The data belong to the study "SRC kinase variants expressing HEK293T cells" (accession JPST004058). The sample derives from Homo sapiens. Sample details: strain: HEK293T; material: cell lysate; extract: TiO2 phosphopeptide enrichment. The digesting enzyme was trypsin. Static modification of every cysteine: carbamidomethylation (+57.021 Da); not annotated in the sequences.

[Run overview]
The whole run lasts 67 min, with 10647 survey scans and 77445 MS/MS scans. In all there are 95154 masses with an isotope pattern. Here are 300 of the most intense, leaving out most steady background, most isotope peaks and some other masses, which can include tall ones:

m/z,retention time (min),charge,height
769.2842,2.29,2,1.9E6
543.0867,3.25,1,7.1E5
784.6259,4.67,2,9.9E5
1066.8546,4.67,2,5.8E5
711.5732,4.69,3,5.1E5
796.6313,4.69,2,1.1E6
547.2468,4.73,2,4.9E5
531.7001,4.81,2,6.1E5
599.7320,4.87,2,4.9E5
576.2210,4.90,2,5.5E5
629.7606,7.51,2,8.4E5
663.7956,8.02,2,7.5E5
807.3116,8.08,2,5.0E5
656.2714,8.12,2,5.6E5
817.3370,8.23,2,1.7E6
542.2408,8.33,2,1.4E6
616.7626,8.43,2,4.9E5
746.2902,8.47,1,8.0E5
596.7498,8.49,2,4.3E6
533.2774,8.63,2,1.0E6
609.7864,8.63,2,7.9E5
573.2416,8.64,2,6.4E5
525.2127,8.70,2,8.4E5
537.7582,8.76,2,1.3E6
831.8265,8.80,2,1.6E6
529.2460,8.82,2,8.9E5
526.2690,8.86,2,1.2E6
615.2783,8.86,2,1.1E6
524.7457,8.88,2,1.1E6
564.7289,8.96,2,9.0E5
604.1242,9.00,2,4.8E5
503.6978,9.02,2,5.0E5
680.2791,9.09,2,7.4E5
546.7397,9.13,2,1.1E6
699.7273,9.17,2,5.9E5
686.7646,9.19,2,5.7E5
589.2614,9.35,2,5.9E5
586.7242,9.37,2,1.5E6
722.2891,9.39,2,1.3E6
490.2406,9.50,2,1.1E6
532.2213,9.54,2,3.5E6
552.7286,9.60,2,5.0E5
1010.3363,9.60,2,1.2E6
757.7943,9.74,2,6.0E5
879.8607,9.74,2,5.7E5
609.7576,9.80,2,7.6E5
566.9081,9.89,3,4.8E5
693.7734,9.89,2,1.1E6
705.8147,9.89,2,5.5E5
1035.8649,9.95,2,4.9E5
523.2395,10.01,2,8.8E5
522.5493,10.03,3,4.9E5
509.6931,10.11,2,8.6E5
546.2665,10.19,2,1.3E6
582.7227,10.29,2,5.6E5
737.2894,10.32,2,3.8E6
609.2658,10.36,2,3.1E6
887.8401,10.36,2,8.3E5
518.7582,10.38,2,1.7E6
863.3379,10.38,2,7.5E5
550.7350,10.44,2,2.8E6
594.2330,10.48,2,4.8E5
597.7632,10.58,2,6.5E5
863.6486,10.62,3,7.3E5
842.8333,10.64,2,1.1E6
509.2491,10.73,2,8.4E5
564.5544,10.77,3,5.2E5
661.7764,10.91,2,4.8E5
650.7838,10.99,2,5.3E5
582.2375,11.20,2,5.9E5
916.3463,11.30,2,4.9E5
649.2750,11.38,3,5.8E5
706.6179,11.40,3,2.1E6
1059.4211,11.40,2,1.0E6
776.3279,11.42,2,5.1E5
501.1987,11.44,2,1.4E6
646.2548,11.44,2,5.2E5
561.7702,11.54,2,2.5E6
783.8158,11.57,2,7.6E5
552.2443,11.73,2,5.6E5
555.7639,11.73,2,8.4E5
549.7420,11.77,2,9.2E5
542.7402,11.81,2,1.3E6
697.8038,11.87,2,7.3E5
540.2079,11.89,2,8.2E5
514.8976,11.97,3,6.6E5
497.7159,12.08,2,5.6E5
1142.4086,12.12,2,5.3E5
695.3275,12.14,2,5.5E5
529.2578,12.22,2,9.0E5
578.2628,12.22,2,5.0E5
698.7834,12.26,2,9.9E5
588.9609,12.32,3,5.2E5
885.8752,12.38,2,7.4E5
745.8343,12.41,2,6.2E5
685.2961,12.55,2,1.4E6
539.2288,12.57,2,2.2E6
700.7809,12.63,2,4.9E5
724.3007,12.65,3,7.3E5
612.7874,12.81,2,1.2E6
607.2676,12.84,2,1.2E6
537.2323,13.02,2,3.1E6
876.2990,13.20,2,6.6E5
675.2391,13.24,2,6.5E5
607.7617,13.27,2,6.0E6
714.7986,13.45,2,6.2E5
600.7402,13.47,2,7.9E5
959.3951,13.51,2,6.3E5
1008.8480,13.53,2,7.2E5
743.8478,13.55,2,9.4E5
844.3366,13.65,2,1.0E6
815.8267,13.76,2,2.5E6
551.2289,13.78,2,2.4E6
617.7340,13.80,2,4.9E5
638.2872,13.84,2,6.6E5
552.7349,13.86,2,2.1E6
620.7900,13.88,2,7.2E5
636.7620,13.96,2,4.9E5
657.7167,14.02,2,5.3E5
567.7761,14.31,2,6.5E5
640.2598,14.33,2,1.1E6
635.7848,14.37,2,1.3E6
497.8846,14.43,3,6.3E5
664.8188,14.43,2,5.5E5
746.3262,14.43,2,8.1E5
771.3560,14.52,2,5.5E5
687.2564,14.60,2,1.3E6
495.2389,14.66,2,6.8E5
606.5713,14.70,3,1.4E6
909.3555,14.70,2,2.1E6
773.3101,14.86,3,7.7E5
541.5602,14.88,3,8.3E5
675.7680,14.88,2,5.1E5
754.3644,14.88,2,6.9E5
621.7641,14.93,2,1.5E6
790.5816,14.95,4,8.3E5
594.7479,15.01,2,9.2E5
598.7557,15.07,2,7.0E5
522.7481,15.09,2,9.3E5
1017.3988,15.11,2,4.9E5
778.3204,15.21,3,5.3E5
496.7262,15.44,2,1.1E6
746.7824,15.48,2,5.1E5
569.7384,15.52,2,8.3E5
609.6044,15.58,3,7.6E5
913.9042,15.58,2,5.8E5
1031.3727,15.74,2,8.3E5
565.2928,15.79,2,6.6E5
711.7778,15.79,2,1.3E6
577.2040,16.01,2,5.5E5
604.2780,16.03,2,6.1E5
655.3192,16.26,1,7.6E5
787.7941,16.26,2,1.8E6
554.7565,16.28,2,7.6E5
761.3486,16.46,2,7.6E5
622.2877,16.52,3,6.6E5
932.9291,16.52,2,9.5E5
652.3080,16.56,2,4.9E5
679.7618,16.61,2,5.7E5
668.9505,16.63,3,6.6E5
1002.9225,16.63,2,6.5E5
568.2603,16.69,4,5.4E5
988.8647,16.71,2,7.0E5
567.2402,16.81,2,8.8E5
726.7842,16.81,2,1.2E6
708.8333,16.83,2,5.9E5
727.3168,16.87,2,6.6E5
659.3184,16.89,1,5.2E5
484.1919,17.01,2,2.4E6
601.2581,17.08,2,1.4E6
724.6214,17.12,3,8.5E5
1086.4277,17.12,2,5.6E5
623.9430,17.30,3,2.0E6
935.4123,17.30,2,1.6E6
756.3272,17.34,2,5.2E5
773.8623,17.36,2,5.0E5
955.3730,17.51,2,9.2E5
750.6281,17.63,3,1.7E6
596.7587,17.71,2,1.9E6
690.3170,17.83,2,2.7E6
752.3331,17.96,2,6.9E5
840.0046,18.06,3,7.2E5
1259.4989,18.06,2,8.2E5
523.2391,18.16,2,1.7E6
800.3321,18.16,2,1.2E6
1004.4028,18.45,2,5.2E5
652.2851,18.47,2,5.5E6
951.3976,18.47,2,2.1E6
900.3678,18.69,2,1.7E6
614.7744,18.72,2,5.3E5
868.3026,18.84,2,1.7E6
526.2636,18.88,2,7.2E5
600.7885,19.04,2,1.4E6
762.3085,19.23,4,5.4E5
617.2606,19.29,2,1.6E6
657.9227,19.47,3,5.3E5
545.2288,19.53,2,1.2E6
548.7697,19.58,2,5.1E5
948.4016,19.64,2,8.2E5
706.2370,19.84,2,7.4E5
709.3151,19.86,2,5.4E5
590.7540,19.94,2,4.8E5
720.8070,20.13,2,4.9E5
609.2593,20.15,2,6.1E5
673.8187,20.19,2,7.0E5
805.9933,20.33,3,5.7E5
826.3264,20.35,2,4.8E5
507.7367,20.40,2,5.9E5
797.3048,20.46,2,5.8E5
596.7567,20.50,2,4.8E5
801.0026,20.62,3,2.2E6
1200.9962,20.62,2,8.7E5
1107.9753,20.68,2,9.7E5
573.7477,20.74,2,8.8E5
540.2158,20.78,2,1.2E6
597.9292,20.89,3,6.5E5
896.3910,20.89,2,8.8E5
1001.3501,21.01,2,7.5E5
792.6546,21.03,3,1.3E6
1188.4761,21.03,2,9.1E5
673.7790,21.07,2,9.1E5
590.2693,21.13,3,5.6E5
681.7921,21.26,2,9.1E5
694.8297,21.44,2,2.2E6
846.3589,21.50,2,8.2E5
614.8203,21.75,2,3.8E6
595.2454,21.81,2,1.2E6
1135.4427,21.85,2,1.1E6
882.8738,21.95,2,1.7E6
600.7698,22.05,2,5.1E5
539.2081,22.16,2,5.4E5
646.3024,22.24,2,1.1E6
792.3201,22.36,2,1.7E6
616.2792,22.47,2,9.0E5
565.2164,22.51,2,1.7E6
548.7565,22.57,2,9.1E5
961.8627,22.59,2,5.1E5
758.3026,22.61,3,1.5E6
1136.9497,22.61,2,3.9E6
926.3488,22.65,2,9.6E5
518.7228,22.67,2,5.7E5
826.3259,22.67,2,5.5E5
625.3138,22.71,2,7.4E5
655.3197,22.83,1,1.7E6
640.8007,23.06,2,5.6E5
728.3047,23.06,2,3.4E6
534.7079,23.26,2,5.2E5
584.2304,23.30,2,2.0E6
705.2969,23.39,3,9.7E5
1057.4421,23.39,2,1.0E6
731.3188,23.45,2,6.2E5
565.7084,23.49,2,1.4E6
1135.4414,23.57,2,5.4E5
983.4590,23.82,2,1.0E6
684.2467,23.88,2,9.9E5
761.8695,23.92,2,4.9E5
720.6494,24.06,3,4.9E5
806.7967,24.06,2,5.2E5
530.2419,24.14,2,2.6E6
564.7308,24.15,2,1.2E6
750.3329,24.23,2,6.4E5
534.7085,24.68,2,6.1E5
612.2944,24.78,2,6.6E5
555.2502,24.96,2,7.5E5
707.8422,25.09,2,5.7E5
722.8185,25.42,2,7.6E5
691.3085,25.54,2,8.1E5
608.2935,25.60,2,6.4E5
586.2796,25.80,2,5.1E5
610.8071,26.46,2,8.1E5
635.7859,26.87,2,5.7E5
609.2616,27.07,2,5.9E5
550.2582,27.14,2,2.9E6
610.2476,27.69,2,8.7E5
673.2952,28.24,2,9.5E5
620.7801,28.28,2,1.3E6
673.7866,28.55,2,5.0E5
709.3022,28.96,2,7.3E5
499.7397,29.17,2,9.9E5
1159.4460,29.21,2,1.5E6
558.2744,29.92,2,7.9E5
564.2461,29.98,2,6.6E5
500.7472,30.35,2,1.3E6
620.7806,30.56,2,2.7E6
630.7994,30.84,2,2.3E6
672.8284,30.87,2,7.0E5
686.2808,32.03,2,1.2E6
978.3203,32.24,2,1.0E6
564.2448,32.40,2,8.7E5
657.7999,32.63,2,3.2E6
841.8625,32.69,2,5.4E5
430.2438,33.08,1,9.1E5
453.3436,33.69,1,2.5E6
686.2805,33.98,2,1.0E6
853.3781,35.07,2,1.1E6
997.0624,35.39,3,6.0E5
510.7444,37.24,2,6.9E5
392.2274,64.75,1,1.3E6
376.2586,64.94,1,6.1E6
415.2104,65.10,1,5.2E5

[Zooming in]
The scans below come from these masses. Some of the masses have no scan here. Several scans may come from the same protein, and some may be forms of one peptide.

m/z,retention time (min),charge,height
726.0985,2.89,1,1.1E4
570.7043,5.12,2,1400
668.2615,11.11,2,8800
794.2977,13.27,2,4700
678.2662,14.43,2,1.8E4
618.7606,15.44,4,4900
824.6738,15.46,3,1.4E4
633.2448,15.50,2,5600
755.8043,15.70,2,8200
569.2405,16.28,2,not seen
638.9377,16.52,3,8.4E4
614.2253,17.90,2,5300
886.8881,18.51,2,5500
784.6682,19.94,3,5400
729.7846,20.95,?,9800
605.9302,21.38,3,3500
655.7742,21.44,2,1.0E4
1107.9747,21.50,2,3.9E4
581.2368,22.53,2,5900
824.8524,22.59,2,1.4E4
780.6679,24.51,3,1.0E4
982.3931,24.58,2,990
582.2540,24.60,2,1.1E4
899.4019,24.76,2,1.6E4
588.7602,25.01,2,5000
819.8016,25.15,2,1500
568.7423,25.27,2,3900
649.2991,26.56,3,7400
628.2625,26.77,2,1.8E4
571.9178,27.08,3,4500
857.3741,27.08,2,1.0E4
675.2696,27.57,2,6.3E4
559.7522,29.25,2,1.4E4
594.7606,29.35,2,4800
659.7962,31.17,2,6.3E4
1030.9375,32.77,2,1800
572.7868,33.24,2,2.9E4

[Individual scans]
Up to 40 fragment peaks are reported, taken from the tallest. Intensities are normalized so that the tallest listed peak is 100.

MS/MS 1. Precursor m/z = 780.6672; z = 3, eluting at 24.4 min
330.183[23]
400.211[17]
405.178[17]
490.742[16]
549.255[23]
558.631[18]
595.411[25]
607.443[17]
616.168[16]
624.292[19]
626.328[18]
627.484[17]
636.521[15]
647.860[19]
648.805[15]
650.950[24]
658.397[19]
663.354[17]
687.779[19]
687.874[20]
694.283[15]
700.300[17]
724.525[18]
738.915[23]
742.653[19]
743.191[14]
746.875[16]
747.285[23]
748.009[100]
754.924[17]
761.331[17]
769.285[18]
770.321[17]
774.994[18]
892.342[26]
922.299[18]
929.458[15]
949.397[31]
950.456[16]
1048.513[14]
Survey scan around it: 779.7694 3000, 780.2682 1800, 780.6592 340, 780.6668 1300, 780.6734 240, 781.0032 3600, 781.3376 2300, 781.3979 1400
Marked peaks: 748.009 parent-H3PO4+++, 892.342 y14++, 626.328 b6-H3PO4, 774.994 parent-NH3+++
Leading candidate: MLQAIS[Phospho]PKQS[Phospho]PSSS[Phospho]PTRER (0.20); alternatively MLQAIS[Phospho]PKQS[Phospho]PSS[Phospho]SPTRER (0.05); alternatively MLQAIS[Phospho]PKQSPS[Phospho]SS[Phospho]PTRER (0.05); alternatively MLQAIS[Phospho]PKQSPSS[Phospho]S[Phospho]PTRER (0.05)
Source protein: Choline-phosphate cytidylyltransferase A (PCYT1A, P49585), if the peptide is right

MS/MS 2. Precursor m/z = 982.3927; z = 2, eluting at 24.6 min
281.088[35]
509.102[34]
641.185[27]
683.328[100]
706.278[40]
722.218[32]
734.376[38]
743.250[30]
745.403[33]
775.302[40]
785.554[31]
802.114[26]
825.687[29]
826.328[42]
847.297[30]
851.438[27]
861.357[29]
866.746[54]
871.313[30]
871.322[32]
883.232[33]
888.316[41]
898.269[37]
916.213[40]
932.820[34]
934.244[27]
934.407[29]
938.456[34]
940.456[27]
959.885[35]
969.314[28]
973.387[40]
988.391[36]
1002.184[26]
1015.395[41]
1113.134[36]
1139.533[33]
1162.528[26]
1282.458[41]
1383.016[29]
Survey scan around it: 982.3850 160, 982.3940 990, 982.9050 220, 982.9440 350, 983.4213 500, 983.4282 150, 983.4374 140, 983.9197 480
Marked peaks: 683.328 y6, 1015.395 b10-H3PO4, 973.387 parent-H2O++, 898.269 b7, 938.456 y9, 871.322 b8-H3PO4, 969.314 b8
Leading candidate: DEDS[Phospho]LEEAGSPAPGPCPR (0.75)
Source protein: Kelch domain-containing protein 4 (KLHDC4, Q8TBB5), if the peptide is right

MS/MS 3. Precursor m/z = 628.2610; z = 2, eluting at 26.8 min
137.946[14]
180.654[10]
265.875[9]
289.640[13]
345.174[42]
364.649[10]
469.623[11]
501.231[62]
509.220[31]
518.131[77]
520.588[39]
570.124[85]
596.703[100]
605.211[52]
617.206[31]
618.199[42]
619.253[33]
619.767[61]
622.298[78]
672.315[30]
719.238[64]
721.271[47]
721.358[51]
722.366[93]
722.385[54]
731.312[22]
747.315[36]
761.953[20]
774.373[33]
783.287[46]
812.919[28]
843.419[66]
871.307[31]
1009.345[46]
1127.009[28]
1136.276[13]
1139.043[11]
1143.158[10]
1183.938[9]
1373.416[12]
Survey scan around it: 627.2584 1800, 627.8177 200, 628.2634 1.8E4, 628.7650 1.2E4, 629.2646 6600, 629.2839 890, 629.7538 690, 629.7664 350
Marked peaks: 622.298 y5, 518.131 b3-NH3, 721.358 y6, 747.315 b5, 619.253 parent-H2O++, 509.220 y4, 617.206 b4-NH3
Leading candidate: QY[Phospho]YVLCSSR (0.45); alternatively QYY[Phospho]VLCSSR (0.45)
Source protein: ATP-dependent RNA helicase DDX19A (DDX19A, Q9NUU7) (or a close relative)

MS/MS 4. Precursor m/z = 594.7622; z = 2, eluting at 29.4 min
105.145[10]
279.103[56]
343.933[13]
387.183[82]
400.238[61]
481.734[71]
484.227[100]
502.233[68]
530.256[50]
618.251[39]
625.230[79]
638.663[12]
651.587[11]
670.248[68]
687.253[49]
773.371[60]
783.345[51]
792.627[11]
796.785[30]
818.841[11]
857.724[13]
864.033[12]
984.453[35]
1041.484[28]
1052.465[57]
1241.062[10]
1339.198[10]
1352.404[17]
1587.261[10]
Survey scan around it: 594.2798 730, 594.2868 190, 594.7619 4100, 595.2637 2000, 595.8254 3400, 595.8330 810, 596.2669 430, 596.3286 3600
Marked peaks: 484.227 y7-NH3++, 387.183 y5++, 773.371 y5, 984.453 y7, 1041.484 y8
Leading candidate: M[Oxidation]GPNIY[Phospho]ELR (0.90)
Source protein: Protein NipSnap homolog 1 (NIPSNAP1, Q9BPW8)

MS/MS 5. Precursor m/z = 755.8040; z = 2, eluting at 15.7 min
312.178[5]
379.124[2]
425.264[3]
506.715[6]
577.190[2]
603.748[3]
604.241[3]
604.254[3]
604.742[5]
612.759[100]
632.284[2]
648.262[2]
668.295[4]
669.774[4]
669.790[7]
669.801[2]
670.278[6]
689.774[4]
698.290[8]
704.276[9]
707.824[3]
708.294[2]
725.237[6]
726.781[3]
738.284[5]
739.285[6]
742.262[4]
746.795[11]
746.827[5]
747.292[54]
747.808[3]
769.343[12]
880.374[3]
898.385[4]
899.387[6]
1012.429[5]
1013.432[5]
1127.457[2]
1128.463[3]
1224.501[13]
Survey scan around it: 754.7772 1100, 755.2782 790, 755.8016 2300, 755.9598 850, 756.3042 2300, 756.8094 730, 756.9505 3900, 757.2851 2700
Marked peaks: 612.759 y9++, 747.292 parent-NH3++, 1224.501 y9, 769.343 y5, 746.795 parent-H2O++, 698.290 y11++, 725.237 b7-NH3, 670.278 y10++ iso1, 506.715 y7++, 1013.432 y7 iso1, 1012.429 y7, 312.178 y2, 742.262 b7, 898.385 y6, 668.295 y4, 669.774 y10++, 689.774 y11-NH3++, 604.254 y9-H2O++ iso1, 603.748 y9-H2O++, 880.374 y6-H2O, 604.241 y9-NH3++, 1128.463 y8 iso1, 425.264 y3, 1127.457 y8
Leading candidate: DGNPDNETY[Phospho]LHR (0.99)
Source protein: ATP-dependent RNA helicase DDX19A (DDX19A, Q9NUU7) (or a close relative)

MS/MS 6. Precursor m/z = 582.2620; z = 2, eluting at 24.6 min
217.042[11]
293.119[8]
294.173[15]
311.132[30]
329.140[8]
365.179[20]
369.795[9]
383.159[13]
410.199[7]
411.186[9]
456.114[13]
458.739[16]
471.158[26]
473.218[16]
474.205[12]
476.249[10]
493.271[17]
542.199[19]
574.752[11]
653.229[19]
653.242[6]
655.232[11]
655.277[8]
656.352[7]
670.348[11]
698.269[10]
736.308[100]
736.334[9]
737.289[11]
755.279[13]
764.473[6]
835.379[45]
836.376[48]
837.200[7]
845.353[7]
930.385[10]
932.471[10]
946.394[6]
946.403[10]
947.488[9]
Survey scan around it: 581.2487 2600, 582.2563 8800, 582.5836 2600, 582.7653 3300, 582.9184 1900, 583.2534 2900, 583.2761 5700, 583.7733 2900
Marked peaks: 736.308 y5, 836.376 y6 iso1, 835.379 y6, 311.132 b3-H2O, 653.229 b5-H2O, 542.199 int AQVY[Phospho], 493.271 y4, 476.249 y4-NH3, 946.403 y7-NH3, 411.186 b4-NH3, 329.140 b3, 410.199 b4-H2O
Leading candidate: EAQVY[Phospho]QAFK (0.90)
Source protein: Succinate--CoA ligase [GDP-forming] subunit beta, mitochondrial (SUCLG2, Q96I99)

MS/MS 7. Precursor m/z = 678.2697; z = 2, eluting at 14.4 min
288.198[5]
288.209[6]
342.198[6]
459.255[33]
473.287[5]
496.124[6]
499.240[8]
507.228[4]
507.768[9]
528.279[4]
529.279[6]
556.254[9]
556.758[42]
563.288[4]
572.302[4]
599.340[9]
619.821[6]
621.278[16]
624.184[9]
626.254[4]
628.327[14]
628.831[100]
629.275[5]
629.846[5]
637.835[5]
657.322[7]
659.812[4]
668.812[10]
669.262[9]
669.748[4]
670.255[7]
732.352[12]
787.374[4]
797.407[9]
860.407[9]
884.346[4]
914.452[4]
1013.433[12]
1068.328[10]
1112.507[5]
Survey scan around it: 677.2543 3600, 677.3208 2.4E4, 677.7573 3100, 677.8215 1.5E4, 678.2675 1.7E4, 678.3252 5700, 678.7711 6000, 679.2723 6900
Marked peaks: 556.758 y9++, 732.352 y6, 1068.328 b8, 860.407 y7, 669.262 parent-H2O++, 624.184 b4, 499.240 y8++, 496.124 b3, 629.275 parent-H3PO4++, 1112.507 y9, 288.198 y2, 669.748 parent-NH3++
Leading candidate: Y[Phospho]DHQAEEDLR (0.99)
Source protein: Calponin-3 (CNN3, Q15417)

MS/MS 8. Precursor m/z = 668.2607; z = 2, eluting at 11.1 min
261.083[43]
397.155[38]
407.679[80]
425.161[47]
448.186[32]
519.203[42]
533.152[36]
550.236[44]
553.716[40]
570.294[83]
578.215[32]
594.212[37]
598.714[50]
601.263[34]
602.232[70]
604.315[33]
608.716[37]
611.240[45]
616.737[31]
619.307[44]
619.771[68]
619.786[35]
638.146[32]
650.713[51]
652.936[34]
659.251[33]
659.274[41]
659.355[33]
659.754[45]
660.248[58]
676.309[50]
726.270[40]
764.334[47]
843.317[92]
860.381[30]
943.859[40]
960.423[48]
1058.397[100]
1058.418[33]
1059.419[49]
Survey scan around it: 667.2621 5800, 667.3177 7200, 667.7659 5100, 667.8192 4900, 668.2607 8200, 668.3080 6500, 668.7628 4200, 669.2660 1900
Marked peaks: 1058.397 y9, 843.317 y7, 602.232 y10-H2O++, 676.309 y6, 960.423 y9-H3PO4, 659.754 parent-NH3++, 611.240 y10++, 261.083 b2-NH3, 659.274 b6-H3PO4, 659.251 parent-H2O++
Leading candidate: NYTNS[Phospho]PEESSK (0.95)
Source protein: Protein IMPACT (IMPACT, Q9P2X3)

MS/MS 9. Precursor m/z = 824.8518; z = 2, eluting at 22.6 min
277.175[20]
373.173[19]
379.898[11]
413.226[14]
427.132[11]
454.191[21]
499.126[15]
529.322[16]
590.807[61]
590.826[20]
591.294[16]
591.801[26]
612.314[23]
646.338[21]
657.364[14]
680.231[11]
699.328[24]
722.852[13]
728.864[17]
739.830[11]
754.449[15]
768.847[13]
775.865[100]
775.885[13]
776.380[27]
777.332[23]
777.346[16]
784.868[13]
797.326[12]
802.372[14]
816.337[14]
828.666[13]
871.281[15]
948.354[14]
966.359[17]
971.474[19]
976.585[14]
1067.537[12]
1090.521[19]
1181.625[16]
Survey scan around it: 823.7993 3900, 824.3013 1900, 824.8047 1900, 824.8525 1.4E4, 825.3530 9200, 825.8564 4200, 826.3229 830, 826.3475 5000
Marked peaks: 775.865 parent-H3PO4++, 590.807 y11++, 612.314 y5, 966.359 b9, 816.337 parent-NH3++, 413.226 y3, 797.326 b8-H3PO4
Leading candidate: GDS[Phospho]EPLSEAAQAHTR (0.90)
Source protein: E3 ubiquitin-protein ligase BRE1B (RNF40, O75150)

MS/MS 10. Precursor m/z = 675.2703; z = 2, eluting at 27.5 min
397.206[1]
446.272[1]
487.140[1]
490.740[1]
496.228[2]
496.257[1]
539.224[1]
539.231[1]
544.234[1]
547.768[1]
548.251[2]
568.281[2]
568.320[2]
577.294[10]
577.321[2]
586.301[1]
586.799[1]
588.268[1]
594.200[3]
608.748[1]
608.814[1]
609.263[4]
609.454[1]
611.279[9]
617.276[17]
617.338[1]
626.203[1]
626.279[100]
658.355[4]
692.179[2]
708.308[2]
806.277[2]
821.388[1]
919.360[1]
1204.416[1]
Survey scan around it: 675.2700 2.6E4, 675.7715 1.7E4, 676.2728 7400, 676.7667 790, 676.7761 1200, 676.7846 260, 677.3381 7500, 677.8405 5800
Marked peaks: 626.279 parent-H3PO4++, 658.355 y5, 594.200 b6-H3PO4, 806.277 b8-H3PO4, 548.251 y9++, 692.179 b6, 919.360 b9-H3PO4, 446.272 y3
Leading candidate: S[Phospho]SRGGS[Phospho]PDLWK (0.50); alternatively SS[Phospho]RGGS[Phospho]PDLWK (0.40)
Source protein: Chromosome alignment-maintaining phosphoprotein 1 (CHAMP1, Q96JM3)

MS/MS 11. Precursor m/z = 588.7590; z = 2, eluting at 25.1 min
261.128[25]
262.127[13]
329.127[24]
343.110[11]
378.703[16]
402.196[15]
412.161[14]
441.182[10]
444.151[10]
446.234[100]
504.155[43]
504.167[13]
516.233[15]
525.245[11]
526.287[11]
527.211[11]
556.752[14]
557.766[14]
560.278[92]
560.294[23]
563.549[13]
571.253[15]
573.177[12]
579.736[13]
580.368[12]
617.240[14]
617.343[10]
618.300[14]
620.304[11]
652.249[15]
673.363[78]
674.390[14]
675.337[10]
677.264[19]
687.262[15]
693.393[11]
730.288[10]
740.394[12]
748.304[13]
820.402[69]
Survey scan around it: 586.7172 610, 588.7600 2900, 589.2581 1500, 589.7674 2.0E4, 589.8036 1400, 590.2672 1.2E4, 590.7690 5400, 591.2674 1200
Marked peaks: 446.234 y4, 560.278 y5, 673.363 y6, 820.402 y7, 504.155 b3, 261.128 int IM[Oxidation], 329.127 a2, 617.240 b4
Leading candidate: Y[Phospho]IM[Oxidation]LNPSSR (0.99)
Source protein: DNA topoisomerase 1 (TOP1, P11387)

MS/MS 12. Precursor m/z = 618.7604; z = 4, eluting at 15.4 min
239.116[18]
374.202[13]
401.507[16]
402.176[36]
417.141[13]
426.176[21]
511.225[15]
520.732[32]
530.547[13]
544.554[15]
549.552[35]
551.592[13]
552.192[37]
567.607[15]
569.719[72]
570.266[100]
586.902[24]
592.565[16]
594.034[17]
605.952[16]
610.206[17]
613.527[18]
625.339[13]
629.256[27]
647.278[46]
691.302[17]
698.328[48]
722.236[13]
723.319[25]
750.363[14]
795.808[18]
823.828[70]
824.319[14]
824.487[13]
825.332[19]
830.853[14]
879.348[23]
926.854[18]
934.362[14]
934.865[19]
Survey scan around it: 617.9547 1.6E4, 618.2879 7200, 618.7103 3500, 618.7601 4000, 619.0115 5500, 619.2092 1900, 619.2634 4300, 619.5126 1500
Marked peaks: 570.266 b5, 823.828 y12++, 698.328 b6, 402.176 b3, 549.552 y12+++, 723.319 y5, 879.348 y13-NH3++, 239.116 b2, 610.206 int Y[Phospho]QTH, 530.547 y11+++
Leading candidate: THYPAQQGEY[Phospho]QTHQPVY[Phospho]HK (0.85)
Source protein: BAG family molecular chaperone regulator 3 (BAG3, O95817)

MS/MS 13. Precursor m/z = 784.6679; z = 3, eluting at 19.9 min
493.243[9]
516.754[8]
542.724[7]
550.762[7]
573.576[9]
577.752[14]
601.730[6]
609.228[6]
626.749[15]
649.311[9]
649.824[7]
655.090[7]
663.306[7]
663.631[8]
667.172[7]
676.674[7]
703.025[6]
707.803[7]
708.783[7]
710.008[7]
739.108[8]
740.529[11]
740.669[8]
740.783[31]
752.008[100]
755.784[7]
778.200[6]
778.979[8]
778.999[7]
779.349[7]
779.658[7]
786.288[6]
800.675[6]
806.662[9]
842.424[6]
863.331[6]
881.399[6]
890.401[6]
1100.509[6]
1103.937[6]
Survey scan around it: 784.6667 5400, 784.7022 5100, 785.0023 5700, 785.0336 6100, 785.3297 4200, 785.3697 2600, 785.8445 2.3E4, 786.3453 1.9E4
Marked peaks: 752.008 parent-H3PO4+++, 626.749 y11++, 577.752 y11-H3PO4++, 755.784 y13++, 663.306 b12++, 550.762 b10++, 778.999 parent-NH3+++, 1100.509 b10, 881.399 b16-H3PO4++, 842.424 b8
Leading candidate: ARPMEGSLEEPQETS[Phospho]HSGSDK (0.25); alternatively ARPMEGSLEEPQETSHSGS[Phospho]DK (0.15); alternatively ARPMEGSLEEPQETSHS[Phospho]GSDK (0.15); alternatively ARPMEGSLEEPQET[Phospho]SHSGSDK (0.10)
Source protein: Regulator of nonsense transcripts 3A (UPF3A, Q9H1J1), if the peptide is right

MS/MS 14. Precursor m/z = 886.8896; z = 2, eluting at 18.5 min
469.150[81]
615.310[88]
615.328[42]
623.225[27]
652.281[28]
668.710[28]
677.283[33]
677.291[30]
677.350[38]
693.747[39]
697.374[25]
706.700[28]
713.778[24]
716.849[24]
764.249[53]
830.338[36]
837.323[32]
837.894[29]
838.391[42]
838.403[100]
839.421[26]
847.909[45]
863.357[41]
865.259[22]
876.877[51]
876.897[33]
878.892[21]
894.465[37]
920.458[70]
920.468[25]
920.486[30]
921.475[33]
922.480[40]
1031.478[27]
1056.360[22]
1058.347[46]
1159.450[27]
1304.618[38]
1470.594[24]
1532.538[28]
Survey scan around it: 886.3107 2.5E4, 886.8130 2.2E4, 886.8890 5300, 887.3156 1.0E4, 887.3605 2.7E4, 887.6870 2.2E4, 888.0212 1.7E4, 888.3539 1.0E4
Marked peaks: 615.310 y5, 469.150 b4, 920.458 y8, 838.391 parent-H3PO4++ iso1, 1304.618 y12, 837.894 parent-H3PO4++, 623.225 b6, 1031.478 y9-H2O, 716.849 y14++
Leading candidate: PY[Phospho]GAGPTEPAHPVDER (0.60)
Source protein: Fidgetin-like protein 1 (FIGNL1, Q6PIW4), if the peptide is right

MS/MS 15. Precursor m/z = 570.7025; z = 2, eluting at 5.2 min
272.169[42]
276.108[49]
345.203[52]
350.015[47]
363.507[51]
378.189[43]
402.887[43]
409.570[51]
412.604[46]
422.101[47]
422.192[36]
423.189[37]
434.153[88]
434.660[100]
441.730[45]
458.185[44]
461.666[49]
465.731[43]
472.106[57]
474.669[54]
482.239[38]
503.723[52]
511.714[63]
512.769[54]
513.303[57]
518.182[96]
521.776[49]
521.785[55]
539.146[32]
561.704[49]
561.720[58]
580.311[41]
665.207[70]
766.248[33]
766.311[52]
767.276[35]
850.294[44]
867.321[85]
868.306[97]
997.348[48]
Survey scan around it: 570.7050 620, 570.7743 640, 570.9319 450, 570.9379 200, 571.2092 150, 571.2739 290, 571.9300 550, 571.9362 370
Marked peaks: 518.182 y8-H2O++, 434.153 y6++, 867.321 y6, 665.207 y4, 561.704 parent-H2O++, 458.185 b5-H2O, 850.294 y6-NH3, 766.248 y5
Leading candidate: SGETTY[Phospho]SCR (0.35)
Source protein: E3 ubiquitin-protein ligase UBR1 (UBR1, Q8IWV7), if the peptide is right

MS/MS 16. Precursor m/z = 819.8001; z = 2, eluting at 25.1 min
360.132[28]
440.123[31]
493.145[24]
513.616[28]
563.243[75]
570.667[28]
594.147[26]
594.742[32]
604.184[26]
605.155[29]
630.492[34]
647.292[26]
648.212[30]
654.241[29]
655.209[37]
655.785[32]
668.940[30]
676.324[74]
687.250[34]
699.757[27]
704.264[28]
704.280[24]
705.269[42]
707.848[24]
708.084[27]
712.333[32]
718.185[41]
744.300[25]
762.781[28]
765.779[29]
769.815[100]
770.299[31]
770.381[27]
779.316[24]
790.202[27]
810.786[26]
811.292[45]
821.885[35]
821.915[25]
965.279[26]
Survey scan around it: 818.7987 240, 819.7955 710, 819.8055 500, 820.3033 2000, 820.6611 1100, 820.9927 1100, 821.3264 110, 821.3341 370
Marked peaks: 563.243 y5, 676.324 y6, 811.292 parent-NH3++, 718.185 b5, 360.132 b3, 704.264 y11++, 810.786 parent-H2O++
Leading candidate: CAQDY[Phospho]NMLSDDAR (0.90)
Source protein: Little elongation complex subunit 2 (ICE2, Q659A1)

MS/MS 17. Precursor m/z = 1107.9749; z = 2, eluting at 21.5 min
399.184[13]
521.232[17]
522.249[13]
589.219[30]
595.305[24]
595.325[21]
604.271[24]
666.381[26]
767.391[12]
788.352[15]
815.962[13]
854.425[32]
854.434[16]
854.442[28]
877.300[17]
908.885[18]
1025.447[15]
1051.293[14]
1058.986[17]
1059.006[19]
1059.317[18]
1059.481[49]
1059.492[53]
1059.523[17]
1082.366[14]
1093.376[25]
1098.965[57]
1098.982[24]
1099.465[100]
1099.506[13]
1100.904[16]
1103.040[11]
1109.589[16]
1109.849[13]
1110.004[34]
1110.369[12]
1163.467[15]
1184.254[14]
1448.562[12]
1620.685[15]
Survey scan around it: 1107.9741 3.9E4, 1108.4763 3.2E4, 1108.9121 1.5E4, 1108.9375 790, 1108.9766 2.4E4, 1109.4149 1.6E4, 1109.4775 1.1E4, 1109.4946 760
Marked peaks: 1099.465 parent-NH3++, 1098.965 parent-H2O++, 854.425 b9, 595.305 b6, 908.885 y18++, 521.232 y5, 1058.986 parent-H3PO4++, 399.184 b4, 767.391 b8, 1448.562 y14
Leading candidate: PAETPVATSPTATDS[Phospho]TSGDSSR (0.30); alternatively PAETPVATSPTATDSTS[Phospho]GDSSR (0.10); alternatively PAETPVATSPTAT[Phospho]DSTSGDSSR (0.05)
Source protein: UV excision repair protein RAD23 homolog B (RAD23B, P54727), if the peptide is right

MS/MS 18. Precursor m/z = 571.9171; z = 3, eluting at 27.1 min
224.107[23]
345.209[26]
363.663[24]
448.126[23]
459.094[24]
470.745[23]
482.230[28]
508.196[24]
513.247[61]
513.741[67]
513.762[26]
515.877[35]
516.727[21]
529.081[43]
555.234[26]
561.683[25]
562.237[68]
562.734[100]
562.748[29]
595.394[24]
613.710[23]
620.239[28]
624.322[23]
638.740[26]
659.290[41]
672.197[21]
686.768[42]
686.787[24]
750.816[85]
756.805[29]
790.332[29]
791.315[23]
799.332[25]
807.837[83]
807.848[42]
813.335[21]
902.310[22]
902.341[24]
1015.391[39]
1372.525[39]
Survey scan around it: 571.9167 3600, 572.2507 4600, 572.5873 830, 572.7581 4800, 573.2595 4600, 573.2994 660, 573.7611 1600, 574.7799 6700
Marked peaks: 750.816 y11++, 807.837 y12++, 686.768 y10++, 659.290 y5, 1372.525 y10, 1015.391 y7, 345.209 y3, 799.332 y12-NH3++, 508.196 y7++, 902.310 y6
Leading candidate: VNKPMELY[Phospho]Y[Phospho]APTK (0.99)
Source protein: E3 ubiquitin-protein ligase RING2 (RNF2, Q99496)

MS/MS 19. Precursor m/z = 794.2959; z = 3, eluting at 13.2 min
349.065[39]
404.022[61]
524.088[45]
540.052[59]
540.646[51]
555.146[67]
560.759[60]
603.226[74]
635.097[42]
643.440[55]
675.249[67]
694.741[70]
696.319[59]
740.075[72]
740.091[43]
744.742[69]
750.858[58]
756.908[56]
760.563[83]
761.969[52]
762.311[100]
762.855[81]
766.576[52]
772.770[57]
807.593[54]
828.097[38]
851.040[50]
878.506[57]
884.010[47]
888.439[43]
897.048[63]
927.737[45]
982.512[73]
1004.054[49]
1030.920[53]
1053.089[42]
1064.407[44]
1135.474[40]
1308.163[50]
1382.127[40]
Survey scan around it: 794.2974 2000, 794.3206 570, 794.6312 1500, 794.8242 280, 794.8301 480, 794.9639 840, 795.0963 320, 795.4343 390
Marked peaks: none made
Leading candidate: unassigned

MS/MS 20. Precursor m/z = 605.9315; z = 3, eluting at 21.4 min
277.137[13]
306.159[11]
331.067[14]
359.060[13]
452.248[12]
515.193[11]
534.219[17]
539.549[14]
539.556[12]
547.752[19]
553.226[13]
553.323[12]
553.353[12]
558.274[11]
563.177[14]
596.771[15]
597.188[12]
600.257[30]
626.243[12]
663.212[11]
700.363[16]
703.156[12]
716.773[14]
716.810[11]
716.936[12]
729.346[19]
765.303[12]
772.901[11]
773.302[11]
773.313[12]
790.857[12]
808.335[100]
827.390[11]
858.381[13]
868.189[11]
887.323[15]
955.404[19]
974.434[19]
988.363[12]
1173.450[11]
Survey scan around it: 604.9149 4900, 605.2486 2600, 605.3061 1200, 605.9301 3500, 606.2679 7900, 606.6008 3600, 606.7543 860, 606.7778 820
Marked peaks: 808.335 y13++, 600.257 parent-NH3+++, 955.404 y8-NH3, 729.346 y6, 515.193 int AIY[Phospho]S
Leading candidate: TVAIY[Phospho]SEQDTGQMHR (0.50); alternatively TVAIYS[Phospho]EQDTGQMHR (0.05)
Source protein: Pyruvate carboxylase, mitochondrial (PC, P11498), if the peptide is right

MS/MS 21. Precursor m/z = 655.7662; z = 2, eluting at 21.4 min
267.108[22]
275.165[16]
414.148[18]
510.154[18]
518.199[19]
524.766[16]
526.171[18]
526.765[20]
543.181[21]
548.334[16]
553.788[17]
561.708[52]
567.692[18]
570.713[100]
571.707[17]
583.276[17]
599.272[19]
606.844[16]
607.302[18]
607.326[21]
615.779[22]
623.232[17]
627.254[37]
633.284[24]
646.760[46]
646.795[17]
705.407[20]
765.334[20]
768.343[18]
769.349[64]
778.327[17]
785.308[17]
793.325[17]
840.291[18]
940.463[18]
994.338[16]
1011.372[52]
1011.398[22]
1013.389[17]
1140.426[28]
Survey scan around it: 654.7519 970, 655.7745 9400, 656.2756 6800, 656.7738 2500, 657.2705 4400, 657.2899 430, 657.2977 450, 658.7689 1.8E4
Marked peaks: 570.713 y7++, 561.708 y7-H2O++, 1011.372 y6, 646.760 parent-H2O++, 627.254 y8++, 1140.426 y7, 543.181 b4, 765.334 a6, 518.199 y3, 768.343 y5, 793.325 b6, 994.338 y6-NH3
Leading candidate: GIEY[Phospho]LHY[Phospho]QK (0.99)
Source protein: Calcium/calmodulin-dependent protein kinase kinase 2 (CAMKK2, Q96RR4)

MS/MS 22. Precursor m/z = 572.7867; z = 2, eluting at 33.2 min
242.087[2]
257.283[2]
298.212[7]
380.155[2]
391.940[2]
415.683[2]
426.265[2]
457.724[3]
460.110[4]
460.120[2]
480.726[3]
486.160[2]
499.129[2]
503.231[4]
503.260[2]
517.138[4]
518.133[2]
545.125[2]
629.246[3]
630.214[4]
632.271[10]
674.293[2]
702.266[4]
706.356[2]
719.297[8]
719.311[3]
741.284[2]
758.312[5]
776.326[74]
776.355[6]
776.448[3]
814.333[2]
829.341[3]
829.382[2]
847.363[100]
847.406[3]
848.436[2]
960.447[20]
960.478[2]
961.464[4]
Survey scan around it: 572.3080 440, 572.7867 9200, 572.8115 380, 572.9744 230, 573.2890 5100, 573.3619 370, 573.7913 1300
Marked peaks: 847.363 y7, 776.326 y6, 960.447 y8, 298.212 b3, 758.312 y6-H2O, 480.726 y8++, 380.155 y6-NH3++
Leading candidate: LALASLGY[Phospho]EK (0.90)
Source protein: Programmed cell death 6-interacting protein (PDCD6IP, Q8WUM4)

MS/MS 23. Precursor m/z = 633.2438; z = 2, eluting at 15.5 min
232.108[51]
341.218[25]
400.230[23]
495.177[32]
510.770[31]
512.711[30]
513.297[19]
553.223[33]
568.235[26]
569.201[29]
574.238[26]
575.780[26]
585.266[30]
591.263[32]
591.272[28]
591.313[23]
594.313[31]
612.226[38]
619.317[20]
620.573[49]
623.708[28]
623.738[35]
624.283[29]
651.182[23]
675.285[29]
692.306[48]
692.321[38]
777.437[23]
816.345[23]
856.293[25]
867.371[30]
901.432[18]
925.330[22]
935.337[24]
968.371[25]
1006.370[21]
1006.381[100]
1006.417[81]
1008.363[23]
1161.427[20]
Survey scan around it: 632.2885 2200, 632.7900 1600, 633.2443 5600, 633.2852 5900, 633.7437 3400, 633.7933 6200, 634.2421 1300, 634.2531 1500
Marked peaks: 1006.381 y8, 232.108 a2, 692.321 y6, 553.223 y9++, 591.263 y5, 495.177 y8-NH3++, 675.285 y6-NH3, 574.238 y5-NH3, 935.337 y7
Leading candidate: CVAY[Phospho]TGNNMR (0.99)
Source protein: Kinesin-like protein KIF3A (KIF3A, Q9Y496)

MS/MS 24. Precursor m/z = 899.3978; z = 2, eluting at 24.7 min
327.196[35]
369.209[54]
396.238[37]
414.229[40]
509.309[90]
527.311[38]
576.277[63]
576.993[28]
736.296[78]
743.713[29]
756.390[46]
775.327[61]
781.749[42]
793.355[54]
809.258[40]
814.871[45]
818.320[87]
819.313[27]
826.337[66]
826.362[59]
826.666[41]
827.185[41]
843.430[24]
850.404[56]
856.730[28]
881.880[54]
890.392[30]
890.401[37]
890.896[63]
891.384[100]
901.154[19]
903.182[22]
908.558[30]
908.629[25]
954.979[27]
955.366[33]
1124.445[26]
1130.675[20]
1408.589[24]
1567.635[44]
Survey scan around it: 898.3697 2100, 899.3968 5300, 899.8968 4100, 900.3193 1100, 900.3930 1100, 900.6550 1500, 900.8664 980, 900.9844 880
Marked peaks: 509.309 b5-H2O, 818.320 y6, 736.296 y12++, 826.337 b14++, 890.896 parent-NH3++, 850.404 parent-H3PO4++, 756.390 b7, 1567.635 y13-NH3, 414.229 b4, 527.311 b5, 955.366 y7, 890.392 parent-H2O++, 843.430 b8, 1408.589 b12
Leading candidate: VNLSLNDSHY[Phospho]GQQDK (0.99)
Source protein: Protein PRR14L (PRR14L, Q5THK1)

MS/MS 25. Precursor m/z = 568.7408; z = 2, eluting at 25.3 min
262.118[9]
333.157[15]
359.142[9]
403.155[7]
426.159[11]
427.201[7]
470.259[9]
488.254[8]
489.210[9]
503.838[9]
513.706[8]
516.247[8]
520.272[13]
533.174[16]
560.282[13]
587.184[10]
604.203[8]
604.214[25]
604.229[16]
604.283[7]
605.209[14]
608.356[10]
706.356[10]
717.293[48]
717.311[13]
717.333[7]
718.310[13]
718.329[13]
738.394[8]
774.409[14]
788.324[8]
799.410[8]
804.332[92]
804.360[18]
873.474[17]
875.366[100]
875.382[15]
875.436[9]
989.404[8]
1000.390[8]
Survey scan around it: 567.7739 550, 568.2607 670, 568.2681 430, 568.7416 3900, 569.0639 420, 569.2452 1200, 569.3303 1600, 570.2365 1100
Marked peaks: 875.366 y7, 804.332 y6, 717.293 y5, 604.214 y4, 533.174 y3, 333.157 b3, 587.184 y4-NH3, 262.118 b2, 516.247 b5-NH3, 989.404 y8, 403.155 b4-NH3
Leading candidate: FNASIAY[Phospho]DR (0.99)
Source protein: Argininosuccinate lyase (ASL, P04424)

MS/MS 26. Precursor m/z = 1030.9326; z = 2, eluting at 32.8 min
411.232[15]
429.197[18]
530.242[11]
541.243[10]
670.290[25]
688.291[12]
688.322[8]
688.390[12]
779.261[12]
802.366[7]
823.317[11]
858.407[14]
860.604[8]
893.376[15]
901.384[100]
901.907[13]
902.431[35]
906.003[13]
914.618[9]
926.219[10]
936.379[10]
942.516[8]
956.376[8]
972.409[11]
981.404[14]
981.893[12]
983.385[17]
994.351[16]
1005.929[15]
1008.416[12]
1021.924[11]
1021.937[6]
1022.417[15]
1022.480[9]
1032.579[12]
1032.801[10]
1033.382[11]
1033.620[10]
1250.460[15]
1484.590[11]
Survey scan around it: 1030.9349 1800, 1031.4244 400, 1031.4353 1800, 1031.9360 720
Marked peaks: 901.384 y14++, 902.431 b8, 670.290 b6-H2O, 429.197 int PTTE, 411.232 y3, 1022.417 parent-NH3++, 981.404 y15++, 688.291 b6, 1484.590 y11-H2O, 1021.924 parent-H2O++, 972.409 y15-H2O++, 541.243 b5-H2O, 802.366 y6
Leading candidate: VCPTTETIY[Phospho]NDEFYTK (0.85)
Source protein: Ubiquitin-like modifier-activating enzyme 6 (UBA6, A0AVT1)

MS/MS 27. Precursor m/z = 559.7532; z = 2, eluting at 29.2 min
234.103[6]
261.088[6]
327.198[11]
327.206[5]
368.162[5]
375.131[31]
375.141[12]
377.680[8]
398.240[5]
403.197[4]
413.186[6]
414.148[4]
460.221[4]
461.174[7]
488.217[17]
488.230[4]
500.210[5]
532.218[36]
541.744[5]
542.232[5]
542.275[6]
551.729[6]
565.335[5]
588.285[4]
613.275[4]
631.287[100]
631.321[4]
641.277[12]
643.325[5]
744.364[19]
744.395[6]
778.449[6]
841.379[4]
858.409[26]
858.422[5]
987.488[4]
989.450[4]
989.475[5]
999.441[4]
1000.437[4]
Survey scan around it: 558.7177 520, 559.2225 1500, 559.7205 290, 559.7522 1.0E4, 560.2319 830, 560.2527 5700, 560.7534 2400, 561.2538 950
Marked peaks: 631.287 y5, 532.218 y4, 375.131 b3, 858.409 y7, 744.364 y6, 488.217 b4, 461.174 y3, 261.088 b2, 398.240 int NLVA, 841.379 y7-NH3, 460.221 a4
Leading candidate: MENLVAY[Phospho]AK (0.99)
Source protein: CREB-binding protein (CREBBP, Q92793)

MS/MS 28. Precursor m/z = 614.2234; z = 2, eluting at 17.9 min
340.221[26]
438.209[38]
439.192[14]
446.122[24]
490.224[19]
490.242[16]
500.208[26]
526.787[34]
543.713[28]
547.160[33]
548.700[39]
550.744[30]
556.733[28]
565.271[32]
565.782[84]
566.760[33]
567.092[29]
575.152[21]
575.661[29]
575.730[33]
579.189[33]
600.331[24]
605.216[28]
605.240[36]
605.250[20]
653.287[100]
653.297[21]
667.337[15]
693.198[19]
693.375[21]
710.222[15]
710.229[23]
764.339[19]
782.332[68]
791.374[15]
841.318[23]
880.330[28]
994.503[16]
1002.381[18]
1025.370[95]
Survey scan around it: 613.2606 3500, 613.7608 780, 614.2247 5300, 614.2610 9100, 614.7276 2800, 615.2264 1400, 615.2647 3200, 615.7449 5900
Marked peaks: 653.287 y5, 1025.370 y7, 782.332 y6, 548.700 y8++, 547.160 a4, 605.216 parent-H2O++, 446.122 b3, 575.152 b4, 490.224 y4
Leading candidate: MAY[Phospho]EYADER (0.99)
Source protein: Small ribosomal subunit protein uS14m (MRPS14, O60783)

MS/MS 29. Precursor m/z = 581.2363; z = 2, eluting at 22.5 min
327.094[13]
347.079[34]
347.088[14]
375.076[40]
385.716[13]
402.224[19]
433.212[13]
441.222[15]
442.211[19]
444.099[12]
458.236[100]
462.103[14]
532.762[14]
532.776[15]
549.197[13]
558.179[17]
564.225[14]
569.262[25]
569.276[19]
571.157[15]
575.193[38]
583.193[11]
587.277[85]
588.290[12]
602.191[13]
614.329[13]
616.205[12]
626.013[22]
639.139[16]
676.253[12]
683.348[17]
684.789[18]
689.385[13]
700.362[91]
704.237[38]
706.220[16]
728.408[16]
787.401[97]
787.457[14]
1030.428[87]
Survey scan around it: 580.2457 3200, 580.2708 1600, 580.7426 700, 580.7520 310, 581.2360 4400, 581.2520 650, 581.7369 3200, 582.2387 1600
Marked peaks: 458.236 y4, 787.401 y7, 700.362 y6, 1030.428 y8, 587.277 y5, 375.076 b2, 575.193 b4, 704.237 b5, 347.079 a2, 569.262 y5-H2O, 444.099 b3-H2O
Leading candidate: MY[Phospho]SIEPADR (0.99)
Source protein: Ubiquitin-like modifier-activating enzyme 6 (UBA6, A0AVT1)

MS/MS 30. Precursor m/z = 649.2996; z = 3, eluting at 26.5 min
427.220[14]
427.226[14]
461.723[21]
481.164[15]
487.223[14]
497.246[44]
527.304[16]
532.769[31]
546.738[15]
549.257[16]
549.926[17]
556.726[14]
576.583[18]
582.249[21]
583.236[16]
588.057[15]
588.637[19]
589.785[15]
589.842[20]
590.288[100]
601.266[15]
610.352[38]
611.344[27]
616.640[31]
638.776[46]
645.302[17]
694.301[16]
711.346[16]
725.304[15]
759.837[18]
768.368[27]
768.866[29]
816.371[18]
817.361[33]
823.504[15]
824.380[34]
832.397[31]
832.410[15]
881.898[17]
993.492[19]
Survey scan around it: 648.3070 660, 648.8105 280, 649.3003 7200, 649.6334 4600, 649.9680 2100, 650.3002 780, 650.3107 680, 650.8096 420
Marked peaks: 638.776 y12++, 497.246 y10-H3PO4++, 610.352 y5, 817.361 y15++, 532.769 y11-H3PO4++, 616.640 parent-H3PO4+++, 832.397 y16-H3PO4++, 768.866 y15-H3PO4++ iso1, 768.368 y15-H3PO4++, 461.723 y9-H3PO4++, 993.492 y10-H3PO4, 759.837 y14++, 694.301 y13-H2O++, 589.785 y12-H3PO4++, 427.220 y8++
Leading candidate: ALQDLENAAS[Phospho]GDAAVHQR (0.99)
Source protein: Regulation of nuclear pre-mRNA domain-containing protein 1A (RPRD1A, Q96P16)

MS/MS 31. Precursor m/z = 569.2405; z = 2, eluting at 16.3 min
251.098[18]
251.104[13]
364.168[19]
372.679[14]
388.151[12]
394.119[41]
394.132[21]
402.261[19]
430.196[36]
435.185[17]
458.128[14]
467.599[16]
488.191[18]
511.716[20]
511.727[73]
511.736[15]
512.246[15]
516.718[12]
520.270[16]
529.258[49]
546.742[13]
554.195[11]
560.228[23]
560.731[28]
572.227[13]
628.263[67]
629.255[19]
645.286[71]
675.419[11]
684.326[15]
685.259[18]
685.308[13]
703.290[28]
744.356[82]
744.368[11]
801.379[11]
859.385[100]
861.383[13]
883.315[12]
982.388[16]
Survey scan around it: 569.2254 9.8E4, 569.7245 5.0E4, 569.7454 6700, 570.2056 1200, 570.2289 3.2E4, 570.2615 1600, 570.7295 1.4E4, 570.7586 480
Marked peaks: 859.385 y6, 744.356 y5, 511.727 y7++, 645.286 y4, 628.263 y4-NH3, 394.119 b3, 430.196 y6++, 560.731 parent-NH3++, 560.228 parent-H2O++, 402.261 y3, 364.168 y5-NH3++, 372.679 y5++, 251.104 a2
Leading candidate: DYDVY[Phospho]ARR (0.99)
Source protein: Choline-phosphate cytidylyltransferase A (PCYT1A, P49585) (or a close relative)

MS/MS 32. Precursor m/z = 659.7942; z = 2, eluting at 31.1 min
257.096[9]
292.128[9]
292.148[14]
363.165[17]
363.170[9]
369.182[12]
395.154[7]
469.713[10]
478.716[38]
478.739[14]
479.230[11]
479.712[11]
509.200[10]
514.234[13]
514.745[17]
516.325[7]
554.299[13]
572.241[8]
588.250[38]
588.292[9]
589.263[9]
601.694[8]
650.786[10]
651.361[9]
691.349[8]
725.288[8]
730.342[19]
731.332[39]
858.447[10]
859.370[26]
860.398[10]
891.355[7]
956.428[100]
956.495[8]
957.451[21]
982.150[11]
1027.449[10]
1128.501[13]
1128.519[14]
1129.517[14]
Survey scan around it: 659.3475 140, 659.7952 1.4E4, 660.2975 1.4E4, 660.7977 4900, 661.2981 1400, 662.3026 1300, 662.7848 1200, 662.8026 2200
Marked peaks: none made
Leading candidate: no reliable match

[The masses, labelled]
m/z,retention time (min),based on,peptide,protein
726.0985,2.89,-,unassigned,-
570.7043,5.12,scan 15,SGETTY[Phospho]SCR (only a guess),"UBR1, if the peptide is right"
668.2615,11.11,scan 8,NYTNS[Phospho]PEESSK,IMPACT
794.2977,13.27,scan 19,unassigned,-
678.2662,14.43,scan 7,Y[Phospho]DHQAEEDLR,CNN3
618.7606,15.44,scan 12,THYPAQQGEY[Phospho]QTHQPVY[Phospho]HK,BAG3
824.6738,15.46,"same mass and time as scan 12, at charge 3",THYPAQQGEY[Phospho]QTHQPVY[Phospho]HK,BAG3
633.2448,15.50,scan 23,CVAY[Phospho]TGNNMR,KIF3A
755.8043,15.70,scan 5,DGNPDNETY[Phospho]LHR,DDX19A (or a close relative)
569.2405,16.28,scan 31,DYDVY[Phospho]ARR,PCYT1A (or a close relative)
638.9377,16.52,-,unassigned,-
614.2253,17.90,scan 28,MAY[Phospho]EYADER,MRPS14
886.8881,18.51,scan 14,PY[Phospho]GAGPTEPAHPVDER (uncertain),"FIGNL1, if the peptide is right"
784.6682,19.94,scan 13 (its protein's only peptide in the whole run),ARPMEGSLEEPQETS[Phospho]HSGSDK (only a guess),"UPF3A, if the peptide is right (rests on one peptide)"
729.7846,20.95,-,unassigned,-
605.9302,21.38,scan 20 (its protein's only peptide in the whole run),TVAIY[Phospho]SEQDTGQMHR (uncertain),"PC, if the peptide is right (rests on one peptide)"
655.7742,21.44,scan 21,GIEY[Phospho]LHY[Phospho]QK,CAMKK2
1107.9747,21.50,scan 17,PAETPVATSPTATDS[Phospho]TSGDSSR (only a guess),"RAD23B, if the peptide is right"
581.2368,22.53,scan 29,MY[Phospho]SIEPADR,UBA6
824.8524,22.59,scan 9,GDS[Phospho]EPLSEAAQAHTR,RNF40
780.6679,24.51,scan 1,MLQAIS[Phospho]PKQS[Phospho]PSSS[Phospho]PTRER (only a guess),"PCYT1A, if the peptide is right"
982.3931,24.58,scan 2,DEDS[Phospho]LEEAGSPAPGPCPR (uncertain),"KLHDC4, if the peptide is right"
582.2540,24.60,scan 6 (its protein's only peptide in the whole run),EAQVY[Phospho]QAFK,SUCLG2 (rests on one peptide)
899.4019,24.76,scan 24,VNLSLNDSHY[Phospho]GQQDK,PRR14L
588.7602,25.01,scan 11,Y[Phospho]IM[Oxidation]LNPSSR,TOP1
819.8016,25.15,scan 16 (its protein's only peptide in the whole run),CAQDY[Phospho]NMLSDDAR,ICE2 (rests on one peptide)
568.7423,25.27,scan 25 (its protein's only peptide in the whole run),FNASIAY[Phospho]DR,ASL (rests on one peptide)
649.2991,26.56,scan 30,ALQDLENAAS[Phospho]GDAAVHQR,RPRD1A
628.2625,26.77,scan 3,QY[Phospho]YVLCSSR (site uncertain),DDX19A (or a close relative)
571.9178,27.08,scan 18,VNKPMELY[Phospho]Y[Phospho]APTK,RNF2
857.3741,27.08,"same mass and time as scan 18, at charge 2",VNKPMELY[Phospho]Y[Phospho]APTK,RNF2
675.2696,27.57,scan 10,S[Phospho]SRGGS[Phospho]PDLWK (site uncertain),CHAMP1
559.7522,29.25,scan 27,MENLVAY[Phospho]AK,CREBBP
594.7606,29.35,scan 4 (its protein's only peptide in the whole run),M[Oxidation]GPNIY[Phospho]ELR,NIPSNAP1 (rests on one peptide)
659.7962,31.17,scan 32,unassigned,-
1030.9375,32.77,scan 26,VCPTTETIY[Phospho]NDEFYTK,UBA6
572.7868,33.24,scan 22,LALASLGY[Phospho]EK,PDCD6IP

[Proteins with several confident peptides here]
- Scans 3 and 5: 2 peptides of ATP-dependent RNA helicase DDX19A (DDX19A, Q9NUU7). These scans cover residues 308-316 and 414-425 of its 478 residues. Each could also come from a close relative.
- Scans 26 and 29: 2 peptides of Ubiquitin-like modifier-activating enzyme 6 (UBA6, A0AVT1). These scans cover residues 545-560 and 872-880 of its 1052 residues.